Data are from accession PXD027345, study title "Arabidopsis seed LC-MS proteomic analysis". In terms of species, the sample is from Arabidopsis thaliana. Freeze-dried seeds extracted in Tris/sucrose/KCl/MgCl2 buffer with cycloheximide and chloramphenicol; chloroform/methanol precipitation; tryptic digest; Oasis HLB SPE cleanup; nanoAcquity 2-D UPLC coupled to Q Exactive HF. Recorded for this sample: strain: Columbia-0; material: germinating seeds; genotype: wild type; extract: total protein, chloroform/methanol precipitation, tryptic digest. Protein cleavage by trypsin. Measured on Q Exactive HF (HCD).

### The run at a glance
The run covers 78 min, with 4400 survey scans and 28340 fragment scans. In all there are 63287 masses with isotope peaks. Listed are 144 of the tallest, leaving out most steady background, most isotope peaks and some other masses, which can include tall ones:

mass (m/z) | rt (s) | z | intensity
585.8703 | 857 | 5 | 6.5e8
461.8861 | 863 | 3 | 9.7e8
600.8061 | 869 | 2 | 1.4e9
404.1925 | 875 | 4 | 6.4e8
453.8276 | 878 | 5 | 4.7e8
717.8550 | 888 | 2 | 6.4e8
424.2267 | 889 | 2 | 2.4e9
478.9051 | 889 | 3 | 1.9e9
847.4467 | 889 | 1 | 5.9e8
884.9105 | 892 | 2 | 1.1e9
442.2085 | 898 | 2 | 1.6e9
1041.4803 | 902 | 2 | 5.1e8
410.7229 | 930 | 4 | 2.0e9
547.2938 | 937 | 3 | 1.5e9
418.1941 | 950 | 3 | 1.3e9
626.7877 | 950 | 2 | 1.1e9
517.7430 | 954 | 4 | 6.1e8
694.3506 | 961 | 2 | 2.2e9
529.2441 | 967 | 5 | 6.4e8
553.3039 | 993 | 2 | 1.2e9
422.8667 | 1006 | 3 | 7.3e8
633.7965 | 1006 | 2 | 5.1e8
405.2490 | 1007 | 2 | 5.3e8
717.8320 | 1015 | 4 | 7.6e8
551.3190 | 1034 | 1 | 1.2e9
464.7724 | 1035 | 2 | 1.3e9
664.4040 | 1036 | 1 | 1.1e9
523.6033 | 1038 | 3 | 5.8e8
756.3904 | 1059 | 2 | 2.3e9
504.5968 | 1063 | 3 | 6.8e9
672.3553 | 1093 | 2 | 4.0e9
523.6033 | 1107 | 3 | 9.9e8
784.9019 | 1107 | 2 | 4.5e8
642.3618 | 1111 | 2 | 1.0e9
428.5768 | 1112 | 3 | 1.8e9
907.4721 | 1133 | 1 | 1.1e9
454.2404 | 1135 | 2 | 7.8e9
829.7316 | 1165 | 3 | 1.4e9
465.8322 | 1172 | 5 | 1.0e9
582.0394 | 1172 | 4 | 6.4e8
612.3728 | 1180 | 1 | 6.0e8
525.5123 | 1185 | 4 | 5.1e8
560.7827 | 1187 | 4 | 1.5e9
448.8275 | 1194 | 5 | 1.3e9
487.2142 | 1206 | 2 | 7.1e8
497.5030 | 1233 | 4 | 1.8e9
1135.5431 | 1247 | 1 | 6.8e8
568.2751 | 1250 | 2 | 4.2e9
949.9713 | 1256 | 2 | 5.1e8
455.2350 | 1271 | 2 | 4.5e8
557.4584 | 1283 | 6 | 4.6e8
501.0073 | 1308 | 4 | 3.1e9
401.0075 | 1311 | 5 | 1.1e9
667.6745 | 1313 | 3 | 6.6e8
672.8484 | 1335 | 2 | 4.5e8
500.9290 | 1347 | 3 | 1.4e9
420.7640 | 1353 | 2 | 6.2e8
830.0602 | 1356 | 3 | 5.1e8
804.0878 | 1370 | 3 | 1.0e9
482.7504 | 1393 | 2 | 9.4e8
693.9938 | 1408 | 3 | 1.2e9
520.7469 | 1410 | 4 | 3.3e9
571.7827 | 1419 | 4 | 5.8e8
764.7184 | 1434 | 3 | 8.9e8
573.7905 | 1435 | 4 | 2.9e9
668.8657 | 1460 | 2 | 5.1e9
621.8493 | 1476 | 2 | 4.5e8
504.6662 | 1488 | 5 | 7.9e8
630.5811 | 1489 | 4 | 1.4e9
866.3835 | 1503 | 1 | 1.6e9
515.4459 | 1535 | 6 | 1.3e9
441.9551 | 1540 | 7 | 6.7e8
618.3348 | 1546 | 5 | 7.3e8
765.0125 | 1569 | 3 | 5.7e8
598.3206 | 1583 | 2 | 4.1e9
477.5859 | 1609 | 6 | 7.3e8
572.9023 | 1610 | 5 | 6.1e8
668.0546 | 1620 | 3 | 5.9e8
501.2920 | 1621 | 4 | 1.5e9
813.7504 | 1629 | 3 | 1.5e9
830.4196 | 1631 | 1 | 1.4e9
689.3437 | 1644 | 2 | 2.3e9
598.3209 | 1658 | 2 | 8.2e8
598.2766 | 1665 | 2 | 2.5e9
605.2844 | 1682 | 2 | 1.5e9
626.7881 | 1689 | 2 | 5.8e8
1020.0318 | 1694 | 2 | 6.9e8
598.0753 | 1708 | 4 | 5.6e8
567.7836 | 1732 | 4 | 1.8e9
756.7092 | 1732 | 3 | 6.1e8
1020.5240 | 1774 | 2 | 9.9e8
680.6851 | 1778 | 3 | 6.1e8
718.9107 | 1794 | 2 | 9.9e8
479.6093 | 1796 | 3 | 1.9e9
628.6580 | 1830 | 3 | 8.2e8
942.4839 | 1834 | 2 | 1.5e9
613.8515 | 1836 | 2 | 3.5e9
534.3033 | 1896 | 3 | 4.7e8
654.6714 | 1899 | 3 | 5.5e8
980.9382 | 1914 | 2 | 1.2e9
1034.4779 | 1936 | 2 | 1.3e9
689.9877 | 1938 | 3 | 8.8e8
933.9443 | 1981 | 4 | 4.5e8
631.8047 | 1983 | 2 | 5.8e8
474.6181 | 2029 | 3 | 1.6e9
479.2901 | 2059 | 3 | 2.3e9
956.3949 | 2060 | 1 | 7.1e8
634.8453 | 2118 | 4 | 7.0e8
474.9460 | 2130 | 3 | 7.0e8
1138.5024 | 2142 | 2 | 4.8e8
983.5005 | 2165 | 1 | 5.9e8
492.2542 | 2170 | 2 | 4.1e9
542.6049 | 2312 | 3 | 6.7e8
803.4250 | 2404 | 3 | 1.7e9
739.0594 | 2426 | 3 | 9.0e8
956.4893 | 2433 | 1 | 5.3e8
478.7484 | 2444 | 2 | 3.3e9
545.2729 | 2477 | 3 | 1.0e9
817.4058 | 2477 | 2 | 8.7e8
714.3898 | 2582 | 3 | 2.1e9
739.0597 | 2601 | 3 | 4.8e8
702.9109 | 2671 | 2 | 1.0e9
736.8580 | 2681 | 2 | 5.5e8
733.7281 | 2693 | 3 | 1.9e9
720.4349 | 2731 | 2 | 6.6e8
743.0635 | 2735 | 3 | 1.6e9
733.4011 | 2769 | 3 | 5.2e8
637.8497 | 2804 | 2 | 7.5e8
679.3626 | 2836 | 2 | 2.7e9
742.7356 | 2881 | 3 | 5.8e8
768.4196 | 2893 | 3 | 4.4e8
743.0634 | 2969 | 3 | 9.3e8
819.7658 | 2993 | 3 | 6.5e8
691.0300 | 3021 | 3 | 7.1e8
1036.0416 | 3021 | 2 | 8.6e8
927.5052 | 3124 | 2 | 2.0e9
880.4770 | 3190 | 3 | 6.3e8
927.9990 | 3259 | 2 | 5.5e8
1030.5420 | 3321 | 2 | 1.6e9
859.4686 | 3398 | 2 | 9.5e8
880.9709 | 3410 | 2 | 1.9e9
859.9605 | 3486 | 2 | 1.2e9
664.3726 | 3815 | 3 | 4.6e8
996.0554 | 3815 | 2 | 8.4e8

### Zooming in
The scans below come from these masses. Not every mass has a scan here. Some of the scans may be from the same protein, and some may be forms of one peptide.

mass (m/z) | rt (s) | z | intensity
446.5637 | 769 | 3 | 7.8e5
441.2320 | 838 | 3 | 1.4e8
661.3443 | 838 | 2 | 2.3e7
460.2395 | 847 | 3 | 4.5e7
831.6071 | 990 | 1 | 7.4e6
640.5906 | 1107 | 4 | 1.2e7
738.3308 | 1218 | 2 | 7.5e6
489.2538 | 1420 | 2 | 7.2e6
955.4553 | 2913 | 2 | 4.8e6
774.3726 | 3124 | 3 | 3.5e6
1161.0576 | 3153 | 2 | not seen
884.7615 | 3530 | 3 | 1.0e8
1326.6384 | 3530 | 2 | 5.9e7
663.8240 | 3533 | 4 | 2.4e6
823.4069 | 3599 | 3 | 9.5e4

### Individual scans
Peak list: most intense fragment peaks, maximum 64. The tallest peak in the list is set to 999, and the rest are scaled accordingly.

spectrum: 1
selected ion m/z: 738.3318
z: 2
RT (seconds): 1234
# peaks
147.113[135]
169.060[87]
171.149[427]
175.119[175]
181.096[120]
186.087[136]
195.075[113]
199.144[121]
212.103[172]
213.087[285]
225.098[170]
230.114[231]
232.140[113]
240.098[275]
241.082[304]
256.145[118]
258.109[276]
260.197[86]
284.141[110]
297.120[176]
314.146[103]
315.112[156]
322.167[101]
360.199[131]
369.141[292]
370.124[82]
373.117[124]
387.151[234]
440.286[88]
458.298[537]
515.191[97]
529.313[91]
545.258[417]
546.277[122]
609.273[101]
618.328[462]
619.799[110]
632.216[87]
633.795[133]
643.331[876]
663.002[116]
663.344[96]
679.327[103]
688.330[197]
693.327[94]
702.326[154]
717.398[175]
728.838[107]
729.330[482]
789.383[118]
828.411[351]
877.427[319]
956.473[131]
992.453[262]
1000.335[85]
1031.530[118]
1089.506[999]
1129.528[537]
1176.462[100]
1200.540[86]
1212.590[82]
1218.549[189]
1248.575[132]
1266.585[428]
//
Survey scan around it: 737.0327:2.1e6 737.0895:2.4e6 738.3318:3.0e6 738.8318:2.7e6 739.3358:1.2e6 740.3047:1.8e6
Shortlist:
#1 QEEPDC[+57.0215]VC[+57.0215]PTLK: 0.99
From: 2S seed storage protein 1 (AT2S1, P15457)
Explained peaks:
  147.11 y1
  260.20 y2
  458.30 y4
  618.33 y5
  717.40 y6
  877.43 y7
  992.45 y8
  1089.51 y9
  545.26 y9^2
  1218.55 y10
  258.11 b2
  387.15 b3
  440.29 y4-18
  1200.54 y10-18
  240.10 b2-18
  241.08 b2-17
  369.14 b3-18
  370.12 b3-17
  230.11 a2
  729.33 prec-18^2
  213.09 PD internal
  373.12 PDC[+57.0215] internal
  632.22 PDC[+57.0215]VC[+57.0215] internal

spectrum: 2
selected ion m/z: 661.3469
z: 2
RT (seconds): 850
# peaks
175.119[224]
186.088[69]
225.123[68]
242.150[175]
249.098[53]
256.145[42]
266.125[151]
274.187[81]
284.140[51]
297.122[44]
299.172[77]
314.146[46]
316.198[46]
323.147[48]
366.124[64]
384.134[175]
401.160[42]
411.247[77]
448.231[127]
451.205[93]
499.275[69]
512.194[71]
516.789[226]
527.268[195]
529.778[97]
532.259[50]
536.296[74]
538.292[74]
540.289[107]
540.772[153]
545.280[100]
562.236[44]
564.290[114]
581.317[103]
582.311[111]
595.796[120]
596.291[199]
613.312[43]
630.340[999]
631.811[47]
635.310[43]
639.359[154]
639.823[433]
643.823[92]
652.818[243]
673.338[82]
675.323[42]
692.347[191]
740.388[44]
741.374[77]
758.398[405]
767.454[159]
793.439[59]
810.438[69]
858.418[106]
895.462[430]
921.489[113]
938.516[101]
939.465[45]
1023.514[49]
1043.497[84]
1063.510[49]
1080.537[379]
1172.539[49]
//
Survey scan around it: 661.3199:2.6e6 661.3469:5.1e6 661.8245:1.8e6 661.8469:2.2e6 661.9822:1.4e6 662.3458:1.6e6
Shortlist:
#1 LQGQHQPMQVR: 0.99
From: 2S seed storage protein 1 (AT2S1, P15457)
Explained peaks:
  175.12 y1
  274.19 y2
  630.34 y5
  758.40 y6
  895.46 y7
  448.23 y7^2
  1023.51 y8
  1080.54 y9
  540.77 y9^2
  242.15 b2
  299.17 b3
  564.29 b5
  692.35 b6
  613.31 y5-17
  741.37 y6-17
  1063.51 y9-17
  532.26 y9-17^2
  596.29 y10-17^2
  225.12 b2-17
  675.32 b6-17
  536.30 a5
  186.09 QG internal
  266.13 QH internal
  314.15 QGQ internal
  323.15 GQH internal
  451.21 QGQH internal

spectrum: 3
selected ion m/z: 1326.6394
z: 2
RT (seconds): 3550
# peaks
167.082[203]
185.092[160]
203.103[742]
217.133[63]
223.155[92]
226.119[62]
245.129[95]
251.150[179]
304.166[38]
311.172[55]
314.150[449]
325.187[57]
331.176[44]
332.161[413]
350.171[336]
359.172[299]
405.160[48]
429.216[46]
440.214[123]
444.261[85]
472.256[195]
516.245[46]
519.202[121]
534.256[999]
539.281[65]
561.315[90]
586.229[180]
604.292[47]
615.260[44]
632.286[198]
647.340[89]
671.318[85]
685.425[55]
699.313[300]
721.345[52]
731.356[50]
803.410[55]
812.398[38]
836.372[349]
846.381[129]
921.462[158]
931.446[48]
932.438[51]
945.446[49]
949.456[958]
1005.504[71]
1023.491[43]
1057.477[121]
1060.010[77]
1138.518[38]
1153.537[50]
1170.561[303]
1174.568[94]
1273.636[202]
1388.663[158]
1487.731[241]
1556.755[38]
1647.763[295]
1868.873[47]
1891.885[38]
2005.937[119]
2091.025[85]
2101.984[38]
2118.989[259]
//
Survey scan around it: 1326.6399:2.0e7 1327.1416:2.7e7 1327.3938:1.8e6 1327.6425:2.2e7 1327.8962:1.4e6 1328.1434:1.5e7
Shortlist:
#1 HLPNVC[+57.0215]DIPQVDVC[+57.0215]PFNIPSFPS: 0.99
From: 2S seed storage protein 1 (AT2S1, P15457)
Explained peaks:
  203.10 y2
  350.17 y3
  534.26 y5
  647.34 y6
  1005.50 y9
  251.15 b2
  561.32 b5
  721.35 b6
  836.37 b7
  949.46 b8
  1174.57 b10
  1273.64 b11
  1388.66 b12
  1487.73 b13
  1647.76 b14
  1891.89 b16
  2005.94 b17
  1060.01 b18^2
  185.09 y2-18
  332.16 y3-18
  516.25 y5-18
  931.45 b8-18
  932.44 b8-17
  2101.98 b18-17
  223.16 a2
  921.46 a8
  217.13 PF-28 internal
  226.12 PQ internal
  245.13 PF internal
  311.17 PNV internal
  325.19 LPN internal
  359.17 PFN internal
  405.16 C[+57.0215]PF internal
  429.22 PSFP internal
  440.21 PQVD internal
  472.26 PFNI internal
  519.20 C[+57.0215]PFN internal
  539.28 PQVDV internal
  586.23 PNVC[+57.0215]D internal
  699.31 PNVC[+57.0215]DI internal

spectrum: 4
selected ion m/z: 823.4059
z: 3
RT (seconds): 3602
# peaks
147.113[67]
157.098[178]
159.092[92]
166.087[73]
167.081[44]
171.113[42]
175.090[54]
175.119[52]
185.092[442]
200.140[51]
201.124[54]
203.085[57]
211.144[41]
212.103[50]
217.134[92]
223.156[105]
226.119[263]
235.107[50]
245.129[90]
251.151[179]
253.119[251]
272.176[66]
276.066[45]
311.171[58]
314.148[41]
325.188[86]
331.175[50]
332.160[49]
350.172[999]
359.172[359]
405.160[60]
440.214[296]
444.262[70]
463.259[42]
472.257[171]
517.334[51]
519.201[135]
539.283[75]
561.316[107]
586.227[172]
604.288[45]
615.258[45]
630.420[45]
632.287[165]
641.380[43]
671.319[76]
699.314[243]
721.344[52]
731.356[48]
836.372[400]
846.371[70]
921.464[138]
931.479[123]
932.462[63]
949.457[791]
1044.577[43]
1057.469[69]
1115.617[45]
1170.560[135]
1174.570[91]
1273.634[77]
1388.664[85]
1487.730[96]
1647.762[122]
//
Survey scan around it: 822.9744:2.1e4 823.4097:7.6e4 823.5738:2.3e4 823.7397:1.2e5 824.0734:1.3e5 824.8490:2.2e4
Against scan 3, the neutral mass is about 184.07 Da lighter. Shared peaks include that scan's b6, b7, b8, b10, b11, b12, b13 and b14.
Shortlist:
#1 HLPNVC[+57.0215]DIPQVDVC[+57.0215]PFNIPSF: 0.90
From: 2S seed storage protein 1 (AT2S1, P15457)
Explained peaks:
  166.09 y1
  253.12 y2
  350.17 y3
  463.26 y4
  251.15 b2
  561.32 b5
  721.34 b6
  836.37 b7
  949.46 b8
  1174.57 b10
  1273.63 b11
  1388.66 b12
  1487.73 b13
  1647.76 b14
  235.11 y2-18
  332.16 y3-18
  223.16 a2
  921.46 a8
  157.10 PS-28 internal
  167.08 PS-18 internal
  185.09 PS internal
  211.14 LP internal
  212.10 PN internal
  217.13 PF-28 internal
  226.12 PQ internal
  245.13 PF internal
  276.07 C[+57.0215]D internal
  311.17 PNV internal
  325.19 LPN internal
  359.17 PFN internal
  405.16 C[+57.0215]PF internal
  440.21 PQVD internal
  472.26 PFNI internal
  519.20 C[+57.0215]PFN internal
  539.28 PQVDV internal
  586.23 PNVC[+57.0215]D internal
  699.31 PNVC[+57.0215]DI internal

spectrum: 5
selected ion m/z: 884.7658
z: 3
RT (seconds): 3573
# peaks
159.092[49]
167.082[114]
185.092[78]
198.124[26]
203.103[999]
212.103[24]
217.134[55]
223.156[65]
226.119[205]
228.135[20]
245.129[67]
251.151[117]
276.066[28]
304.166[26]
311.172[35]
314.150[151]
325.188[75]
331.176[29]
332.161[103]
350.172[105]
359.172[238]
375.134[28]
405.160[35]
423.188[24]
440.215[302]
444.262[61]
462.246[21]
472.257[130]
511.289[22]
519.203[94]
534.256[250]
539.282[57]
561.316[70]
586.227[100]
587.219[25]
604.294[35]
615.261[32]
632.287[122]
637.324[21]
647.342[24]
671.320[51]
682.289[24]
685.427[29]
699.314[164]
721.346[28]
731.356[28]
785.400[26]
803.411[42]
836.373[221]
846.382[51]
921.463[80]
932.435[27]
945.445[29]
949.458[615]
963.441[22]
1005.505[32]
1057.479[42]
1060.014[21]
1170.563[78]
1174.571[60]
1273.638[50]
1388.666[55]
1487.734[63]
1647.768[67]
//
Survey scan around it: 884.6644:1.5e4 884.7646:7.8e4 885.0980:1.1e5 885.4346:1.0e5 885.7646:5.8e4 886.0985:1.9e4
The same neutral mass as scan 3, at another charge and at about the same time. The peaks in common include that scan's b13, b14, b18^2, y2, y3, y5, y6 and y9.
Shortlist:
#1 HLPNVC[+57.0215]DIPQVDVC[+57.0215]PFNIPSFPS: 0.99
From: 2S seed storage protein 1 (AT2S1, P15457)
Explained peaks:
  203.10 y2
  350.17 y3
  534.26 y5
  647.34 y6
  1005.51 y9
  251.15 b2
  462.25 b4
  561.32 b5
  721.35 b6
  836.37 b7
  949.46 b8
  1174.57 b10
  1273.64 b11
  637.32 b11^2
  1388.67 b12
  1487.73 b13
  1647.77 b14
  1060.01 b18^2
  185.09 y2-18
  332.16 y3-18
  932.44 b8-17
  223.16 a2
  921.46 a8
  198.12 PQ-28 internal
  212.10 PN internal
  217.13 PF-28 internal
  226.12 PQ internal
  228.14 QV internal
  245.13 PF internal
  276.07 C[+57.0215]D internal
  311.17 PNV internal
  325.19 LPN internal
  359.17 PFN internal
  375.13 VC[+57.0215]D internal
  405.16 C[+57.0215]PF internal
  440.22 PQVD internal
  472.26 PFNI internal
  519.20 C[+57.0215]PFN internal
  539.28 PQVDV internal
  586.23 PNVC[+57.0215]D internal
  699.31 PNVC[+57.0215]DI internal

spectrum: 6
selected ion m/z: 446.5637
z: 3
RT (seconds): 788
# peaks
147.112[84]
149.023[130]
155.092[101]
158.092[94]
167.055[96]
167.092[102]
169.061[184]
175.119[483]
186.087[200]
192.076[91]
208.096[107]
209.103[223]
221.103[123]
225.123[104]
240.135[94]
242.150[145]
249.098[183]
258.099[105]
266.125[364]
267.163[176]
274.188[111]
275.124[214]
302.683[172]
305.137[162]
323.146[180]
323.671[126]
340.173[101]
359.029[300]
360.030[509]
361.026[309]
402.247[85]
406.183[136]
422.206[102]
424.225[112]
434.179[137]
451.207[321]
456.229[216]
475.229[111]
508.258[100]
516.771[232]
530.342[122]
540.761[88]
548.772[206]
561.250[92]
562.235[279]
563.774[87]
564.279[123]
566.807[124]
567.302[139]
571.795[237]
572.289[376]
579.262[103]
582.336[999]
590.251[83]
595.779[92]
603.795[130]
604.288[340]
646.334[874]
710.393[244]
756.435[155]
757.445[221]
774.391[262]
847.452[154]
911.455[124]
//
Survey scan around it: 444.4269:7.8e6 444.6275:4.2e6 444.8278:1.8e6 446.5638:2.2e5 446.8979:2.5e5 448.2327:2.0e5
Relative to scan 2, the neutral mass is about 15.99 Da heavier. The peaks in common include scan 2's b2, y1 and y2. Moved by the same mass, divided by the ion's charge: that scan's y5 to 646.33, y6 to 774.39, y7 to 911.46, y7^2 to 456.23, y9^2 to 548.77.
Shortlist:
#1 LQGQHQPM[+15.9949]QVR: 0.99
From: 2S seed storage protein 1 (AT2S1, P15457)
Explained peaks:
  175.12 y1
  274.19 y2
  402.25 y3
  646.33 y5
  323.67 y5^2
  774.39 y6
  911.46 y7
  456.23 y7^2
  548.77 y9^2
  242.15 b2
  158.09 y1-17
  582.34 y5-64
  710.39 y6-64
  847.45 y7-64
  516.77 y9-64^2
  604.29 y10-17^2
  225.12 b2-17
  323.15 GQH internal
  451.21 QGQH internal

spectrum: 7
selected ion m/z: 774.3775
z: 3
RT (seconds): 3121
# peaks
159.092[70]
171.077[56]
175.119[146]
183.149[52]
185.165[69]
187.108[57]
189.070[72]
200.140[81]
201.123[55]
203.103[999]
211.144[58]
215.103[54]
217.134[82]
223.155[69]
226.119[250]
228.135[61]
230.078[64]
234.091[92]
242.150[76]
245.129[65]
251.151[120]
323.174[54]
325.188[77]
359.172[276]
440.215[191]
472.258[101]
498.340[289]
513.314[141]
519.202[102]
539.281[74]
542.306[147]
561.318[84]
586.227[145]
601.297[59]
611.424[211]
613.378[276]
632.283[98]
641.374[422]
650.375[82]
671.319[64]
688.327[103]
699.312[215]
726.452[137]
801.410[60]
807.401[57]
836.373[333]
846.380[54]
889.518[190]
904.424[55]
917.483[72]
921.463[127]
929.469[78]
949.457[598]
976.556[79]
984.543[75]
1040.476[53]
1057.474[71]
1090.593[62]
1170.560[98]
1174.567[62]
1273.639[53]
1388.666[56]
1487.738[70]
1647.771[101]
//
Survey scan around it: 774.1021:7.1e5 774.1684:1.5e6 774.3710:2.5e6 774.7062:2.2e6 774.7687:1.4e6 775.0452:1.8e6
Relative to scan 4, this peptide measures about 147.09 Da lighter. Recurring here: that scan's b5, b7, b8, b10, b11, b12, b13 and b14.
Shortlist:
#1 HLPNVC[+57.0215]DIPQVDVC[+57.0215]PFNIPS: 0.99
From: 2S seed storage protein 1 (AT2S1, P15457)
Explained peaks:
  203.10 y2
  251.15 b2
  561.32 b5
  836.37 b7
  949.46 b8
  1174.57 b10
  1273.64 b11
  1388.67 b12
  1487.74 b13
  1647.77 b14
  223.16 a2
  921.46 a8
  325.19 LPN internal
  359.17 PFN internal
  440.22 PQVD internal
  472.26 PFNI internal
  519.20 C[+57.0215]PFN internal
  539.28 PQVDV internal
  586.23 PNVC[+57.0215]D internal
  699.31 PNVC[+57.0215]DI internal

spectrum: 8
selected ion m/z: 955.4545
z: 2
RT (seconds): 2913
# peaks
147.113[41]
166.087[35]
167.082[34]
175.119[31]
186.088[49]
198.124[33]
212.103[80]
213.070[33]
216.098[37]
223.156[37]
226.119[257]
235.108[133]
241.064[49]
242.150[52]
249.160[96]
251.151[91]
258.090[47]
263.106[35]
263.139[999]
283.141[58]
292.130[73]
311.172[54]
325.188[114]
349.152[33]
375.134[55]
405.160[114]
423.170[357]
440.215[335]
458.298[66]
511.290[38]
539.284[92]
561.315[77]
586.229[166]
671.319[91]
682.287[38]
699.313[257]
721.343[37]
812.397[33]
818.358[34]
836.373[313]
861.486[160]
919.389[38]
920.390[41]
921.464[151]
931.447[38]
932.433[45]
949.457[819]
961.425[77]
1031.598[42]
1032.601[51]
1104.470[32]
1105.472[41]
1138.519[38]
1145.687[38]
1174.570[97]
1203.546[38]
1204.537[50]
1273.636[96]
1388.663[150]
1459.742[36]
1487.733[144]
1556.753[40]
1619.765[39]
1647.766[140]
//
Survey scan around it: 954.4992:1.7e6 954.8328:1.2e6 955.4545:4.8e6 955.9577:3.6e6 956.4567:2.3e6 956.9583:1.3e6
Compared with scan 7, this peptide measures about 411.22 Da lighter. The peaks in common include that scan's b5, b7, b8, b10, b11, b12, b13 and b14.
Shortlist:
#1 HLPNVC[+57.0215]DIPQVDVC[+57.0215]PF: 0.99
From: 2S seed storage protein 1 (AT2S1, P15457)
Explained peaks:
  166.09 y1
  263.14 y2
  423.17 y3
  251.15 b2
  561.32 b5
  721.34 b6
  836.37 b7
  949.46 b8
  1174.57 b10
  1273.64 b11
  1388.66 b12
  1487.73 b13
  1647.77 b14
  405.16 y3-18
  818.36 b7-18
  931.45 b8-18
  932.43 b8-17
  223.16 a2
  921.46 a8
  1459.74 a13
  1619.77 a14
  198.12 PQ-28 internal
  212.10 PN internal
  226.12 PQ internal
  258.09 C[+57.0215]P internal
  311.17 PNV internal
  325.19 LPN internal
  375.13 VC[+57.0215]D internal
  440.22 PQVD internal
  539.28 PQVDV internal
  586.23 PNVC[+57.0215]D internal
  699.31 PNVC[+57.0215]DI internal

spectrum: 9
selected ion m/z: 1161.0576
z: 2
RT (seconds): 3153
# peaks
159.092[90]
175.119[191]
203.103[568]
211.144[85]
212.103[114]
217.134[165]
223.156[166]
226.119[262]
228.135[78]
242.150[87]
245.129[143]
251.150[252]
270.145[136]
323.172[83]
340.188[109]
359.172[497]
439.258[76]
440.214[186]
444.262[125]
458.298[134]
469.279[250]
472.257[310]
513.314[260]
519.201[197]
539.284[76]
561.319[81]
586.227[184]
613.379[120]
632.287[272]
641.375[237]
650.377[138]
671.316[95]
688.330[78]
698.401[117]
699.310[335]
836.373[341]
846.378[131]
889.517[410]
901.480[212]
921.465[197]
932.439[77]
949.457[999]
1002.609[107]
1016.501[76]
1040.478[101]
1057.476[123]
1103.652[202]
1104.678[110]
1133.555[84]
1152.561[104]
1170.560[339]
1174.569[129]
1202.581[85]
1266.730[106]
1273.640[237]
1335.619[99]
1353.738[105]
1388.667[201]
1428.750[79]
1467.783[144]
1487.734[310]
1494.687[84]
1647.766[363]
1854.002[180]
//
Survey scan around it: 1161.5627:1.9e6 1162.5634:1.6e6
Same neutral mass as scan 7, at another charge. The peaks in common include scan 7's b7, b8, b10, b11, b12, b13, b14 and y2.
Shortlist:
#1 HLPNVC[+57.0215]DIPQVDVC[+57.0215]PFNIPS: 0.99
From: 2S seed storage protein 1 (AT2S1, P15457)
Explained peaks:
  203.10 y2
  251.15 b2
  561.32 b5
  836.37 b7
  949.46 b8
  1174.57 b10
  1273.64 b11
  1388.67 b12
  1487.73 b13
  1647.77 b14
  932.44 b8-17
  223.16 a2
  921.47 a8
  359.17 PFN internal
  440.21 PQVD internal
  472.26 PFNI internal
  519.20 C[+57.0215]PFN internal
  539.28 PQVDV internal
  586.23 PNVC[+57.0215]D internal
  699.31 PNVC[+57.0215]DI internal

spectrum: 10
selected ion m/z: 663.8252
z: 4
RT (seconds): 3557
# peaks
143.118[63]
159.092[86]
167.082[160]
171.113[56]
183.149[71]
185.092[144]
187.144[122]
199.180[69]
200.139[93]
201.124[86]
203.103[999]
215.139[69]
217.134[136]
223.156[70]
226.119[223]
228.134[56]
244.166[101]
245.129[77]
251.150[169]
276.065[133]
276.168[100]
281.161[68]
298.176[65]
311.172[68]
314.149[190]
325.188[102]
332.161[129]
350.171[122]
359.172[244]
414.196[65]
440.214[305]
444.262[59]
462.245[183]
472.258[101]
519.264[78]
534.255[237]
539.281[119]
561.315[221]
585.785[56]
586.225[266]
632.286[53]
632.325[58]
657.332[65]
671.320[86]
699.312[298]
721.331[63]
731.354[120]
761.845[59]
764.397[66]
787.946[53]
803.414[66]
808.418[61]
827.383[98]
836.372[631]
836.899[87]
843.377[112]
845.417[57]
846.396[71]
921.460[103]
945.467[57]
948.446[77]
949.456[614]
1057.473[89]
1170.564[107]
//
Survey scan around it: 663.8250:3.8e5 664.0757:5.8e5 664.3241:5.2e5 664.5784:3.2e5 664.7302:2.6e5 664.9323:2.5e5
The same neutral mass as scan 5, at another charge and at about the same time. Recurring here: that scan's b2, b4, b5, b7, b8, y2, y3 and y5.
Shortlist:
#1 HLPNVC[+57.0215]DIPQVDVC[+57.0215]PFNIPSFPS: 0.90
From: 2S seed storage protein 1 (AT2S1, P15457)
Explained peaks:
  203.10 y2
  350.17 y3
  534.26 y5
  251.15 b2
  462.25 b4
  561.32 b5
  281.16 b5^2
  836.37 b7
  949.46 b8
  185.09 y2-18
  332.16 y3-18
  223.16 a2
  921.46 a8
  200.14 QV-28 internal
  217.13 PF-28 internal
  226.12 PQ internal
  228.13 QV internal
  245.13 PF internal
  276.07 C[+57.0215]D internal
  298.18 IPS internal
  311.17 PNV internal
  325.19 LPN internal
  359.17 PFN internal
  440.21 PQVD internal
  472.26 PFNI internal
  539.28 PQVDV internal
  586.23 PNVC[+57.0215]D internal
  699.31 PNVC[+57.0215]DI internal

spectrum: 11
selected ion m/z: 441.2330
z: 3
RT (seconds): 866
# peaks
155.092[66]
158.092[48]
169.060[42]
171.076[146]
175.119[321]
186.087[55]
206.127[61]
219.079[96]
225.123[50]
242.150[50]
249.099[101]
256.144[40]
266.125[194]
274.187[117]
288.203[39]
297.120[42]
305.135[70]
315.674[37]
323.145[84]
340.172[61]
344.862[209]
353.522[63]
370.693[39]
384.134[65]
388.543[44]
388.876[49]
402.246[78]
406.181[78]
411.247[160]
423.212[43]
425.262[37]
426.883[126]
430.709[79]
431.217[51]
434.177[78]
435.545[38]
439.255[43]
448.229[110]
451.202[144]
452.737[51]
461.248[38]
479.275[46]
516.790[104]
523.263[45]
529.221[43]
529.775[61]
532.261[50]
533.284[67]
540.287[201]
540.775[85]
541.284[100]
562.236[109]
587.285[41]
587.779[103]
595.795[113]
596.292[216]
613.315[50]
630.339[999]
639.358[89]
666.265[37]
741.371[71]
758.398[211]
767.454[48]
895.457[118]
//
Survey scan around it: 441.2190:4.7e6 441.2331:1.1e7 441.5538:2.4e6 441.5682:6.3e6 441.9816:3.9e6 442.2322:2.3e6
The same neutral mass as scan 2, at another charge and at about the same time. Shared peaks include that scan's b2, y1, y2, y5, y6, y7, y7^2 and y9^2.
Shortlist:
#1 LQGQHQPMQVR: 0.99
From: 2S seed storage protein 1 (AT2S1, P15457)
Explained peaks:
  175.12 y1
  274.19 y2
  402.25 y3
  533.28 y4
  630.34 y5
  315.67 y5^2
  758.40 y6
  895.46 y7
  448.23 y7^2
  540.78 y9^2
  242.15 b2
  158.09 y1-17
  613.32 y5-17
  741.37 y6-17
  532.26 y9-17^2
  596.29 y10-17^2
  225.12 b2-17
  186.09 QG internal
  266.13 QH internal
  323.15 GQH internal
  451.20 QGQH internal

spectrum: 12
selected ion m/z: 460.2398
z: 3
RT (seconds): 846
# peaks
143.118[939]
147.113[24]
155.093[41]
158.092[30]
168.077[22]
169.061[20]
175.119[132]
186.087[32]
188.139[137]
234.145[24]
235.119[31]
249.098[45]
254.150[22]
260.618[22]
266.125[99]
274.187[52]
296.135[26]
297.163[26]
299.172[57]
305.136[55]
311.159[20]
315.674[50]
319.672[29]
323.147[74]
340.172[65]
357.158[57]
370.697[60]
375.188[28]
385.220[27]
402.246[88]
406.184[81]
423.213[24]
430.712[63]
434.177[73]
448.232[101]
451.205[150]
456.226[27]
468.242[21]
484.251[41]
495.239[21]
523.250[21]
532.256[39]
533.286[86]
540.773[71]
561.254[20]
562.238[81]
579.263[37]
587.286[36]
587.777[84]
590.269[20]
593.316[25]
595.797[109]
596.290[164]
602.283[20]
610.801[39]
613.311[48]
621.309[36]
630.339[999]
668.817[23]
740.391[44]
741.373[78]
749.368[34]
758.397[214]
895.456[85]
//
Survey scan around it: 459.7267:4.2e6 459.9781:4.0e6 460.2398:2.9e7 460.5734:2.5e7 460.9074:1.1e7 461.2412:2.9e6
Relative to scan 2, this peptide measures about 57.02 Da heavier. Recurring here: scan 2's y1, y2, y5, y6, y7, y7^2 and y9^2. Moved by the same mass: scan 2's b2 to 299.17, b5 to 621.31, b6 to 749.37.
Shortlist:
#1 [+57.0215]-LQGQHQPMQVR: 0.75
From: 2S seed storage protein 1 (AT2S1, P15457), if the peptide is right
Explained peaks:
  175.12 y1
  274.19 y2
  402.25 y3
  533.29 y4
  630.34 y5
  315.67 y5^2
  758.40 y6
  895.46 y7
  448.23 y7^2
  540.77 y9^2
  299.17 b2
  484.25 b4
  621.31 b5
  311.16 b5^2
  749.37 b6
  375.19 b6^2
  158.09 y1-17
  385.22 y3-17
  613.31 y5-17
  741.37 y6-17
  532.26 y9-17^2
  596.29 y10-17^2
  143.12 a1
  593.32 a5
  186.09 QG internal
  266.13 QH internal
  323.15 GQH internal
  357.16 QPM internal
  451.21 QGQH internal
  456.23 PMQV internal

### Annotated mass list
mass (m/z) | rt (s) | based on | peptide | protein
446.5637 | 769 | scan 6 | LQGQHQPM[+15.9949]QVR | AT2S1
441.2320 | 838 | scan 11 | LQGQHQPMQVR | AT2S1
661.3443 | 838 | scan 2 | LQGQHQPMQVR | AT2S1
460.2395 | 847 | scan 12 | [+57.0215]-LQGQHQPMQVR (uncertain) | AT2S1, if the peptide is right
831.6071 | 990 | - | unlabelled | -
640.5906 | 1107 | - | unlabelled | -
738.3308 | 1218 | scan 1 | QEEPDC[+57.0215]VC[+57.0215]PTLK | AT2S1
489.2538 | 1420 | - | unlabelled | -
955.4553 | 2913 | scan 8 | HLPNVC[+57.0215]DIPQVDVC[+57.0215]PF | AT2S1
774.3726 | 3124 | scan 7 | HLPNVC[+57.0215]DIPQVDVC[+57.0215]PFNIPS | AT2S1
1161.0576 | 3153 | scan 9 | HLPNVC[+57.0215]DIPQVDVC[+57.0215]PFNIPS | AT2S1
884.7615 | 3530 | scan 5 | HLPNVC[+57.0215]DIPQVDVC[+57.0215]PFNIPSFPS | AT2S1
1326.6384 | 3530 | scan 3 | HLPNVC[+57.0215]DIPQVDVC[+57.0215]PFNIPSFPS | AT2S1
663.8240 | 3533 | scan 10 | HLPNVC[+57.0215]DIPQVDVC[+57.0215]PFNIPSFPS | AT2S1
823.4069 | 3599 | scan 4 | HLPNVC[+57.0215]DIPQVDVC[+57.0215]PFNIPSF | AT2S1

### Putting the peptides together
- Scans 1, 2, 3, 4, 5, 6, 7, 8, 9, 10 and 11: 6 peptides of 2S seed storage protein 1 (AT2S1, P15457). These scans cover residues 103-114, 122-132 and 140-162 of its 164 residues. Scan 12 may belong here too.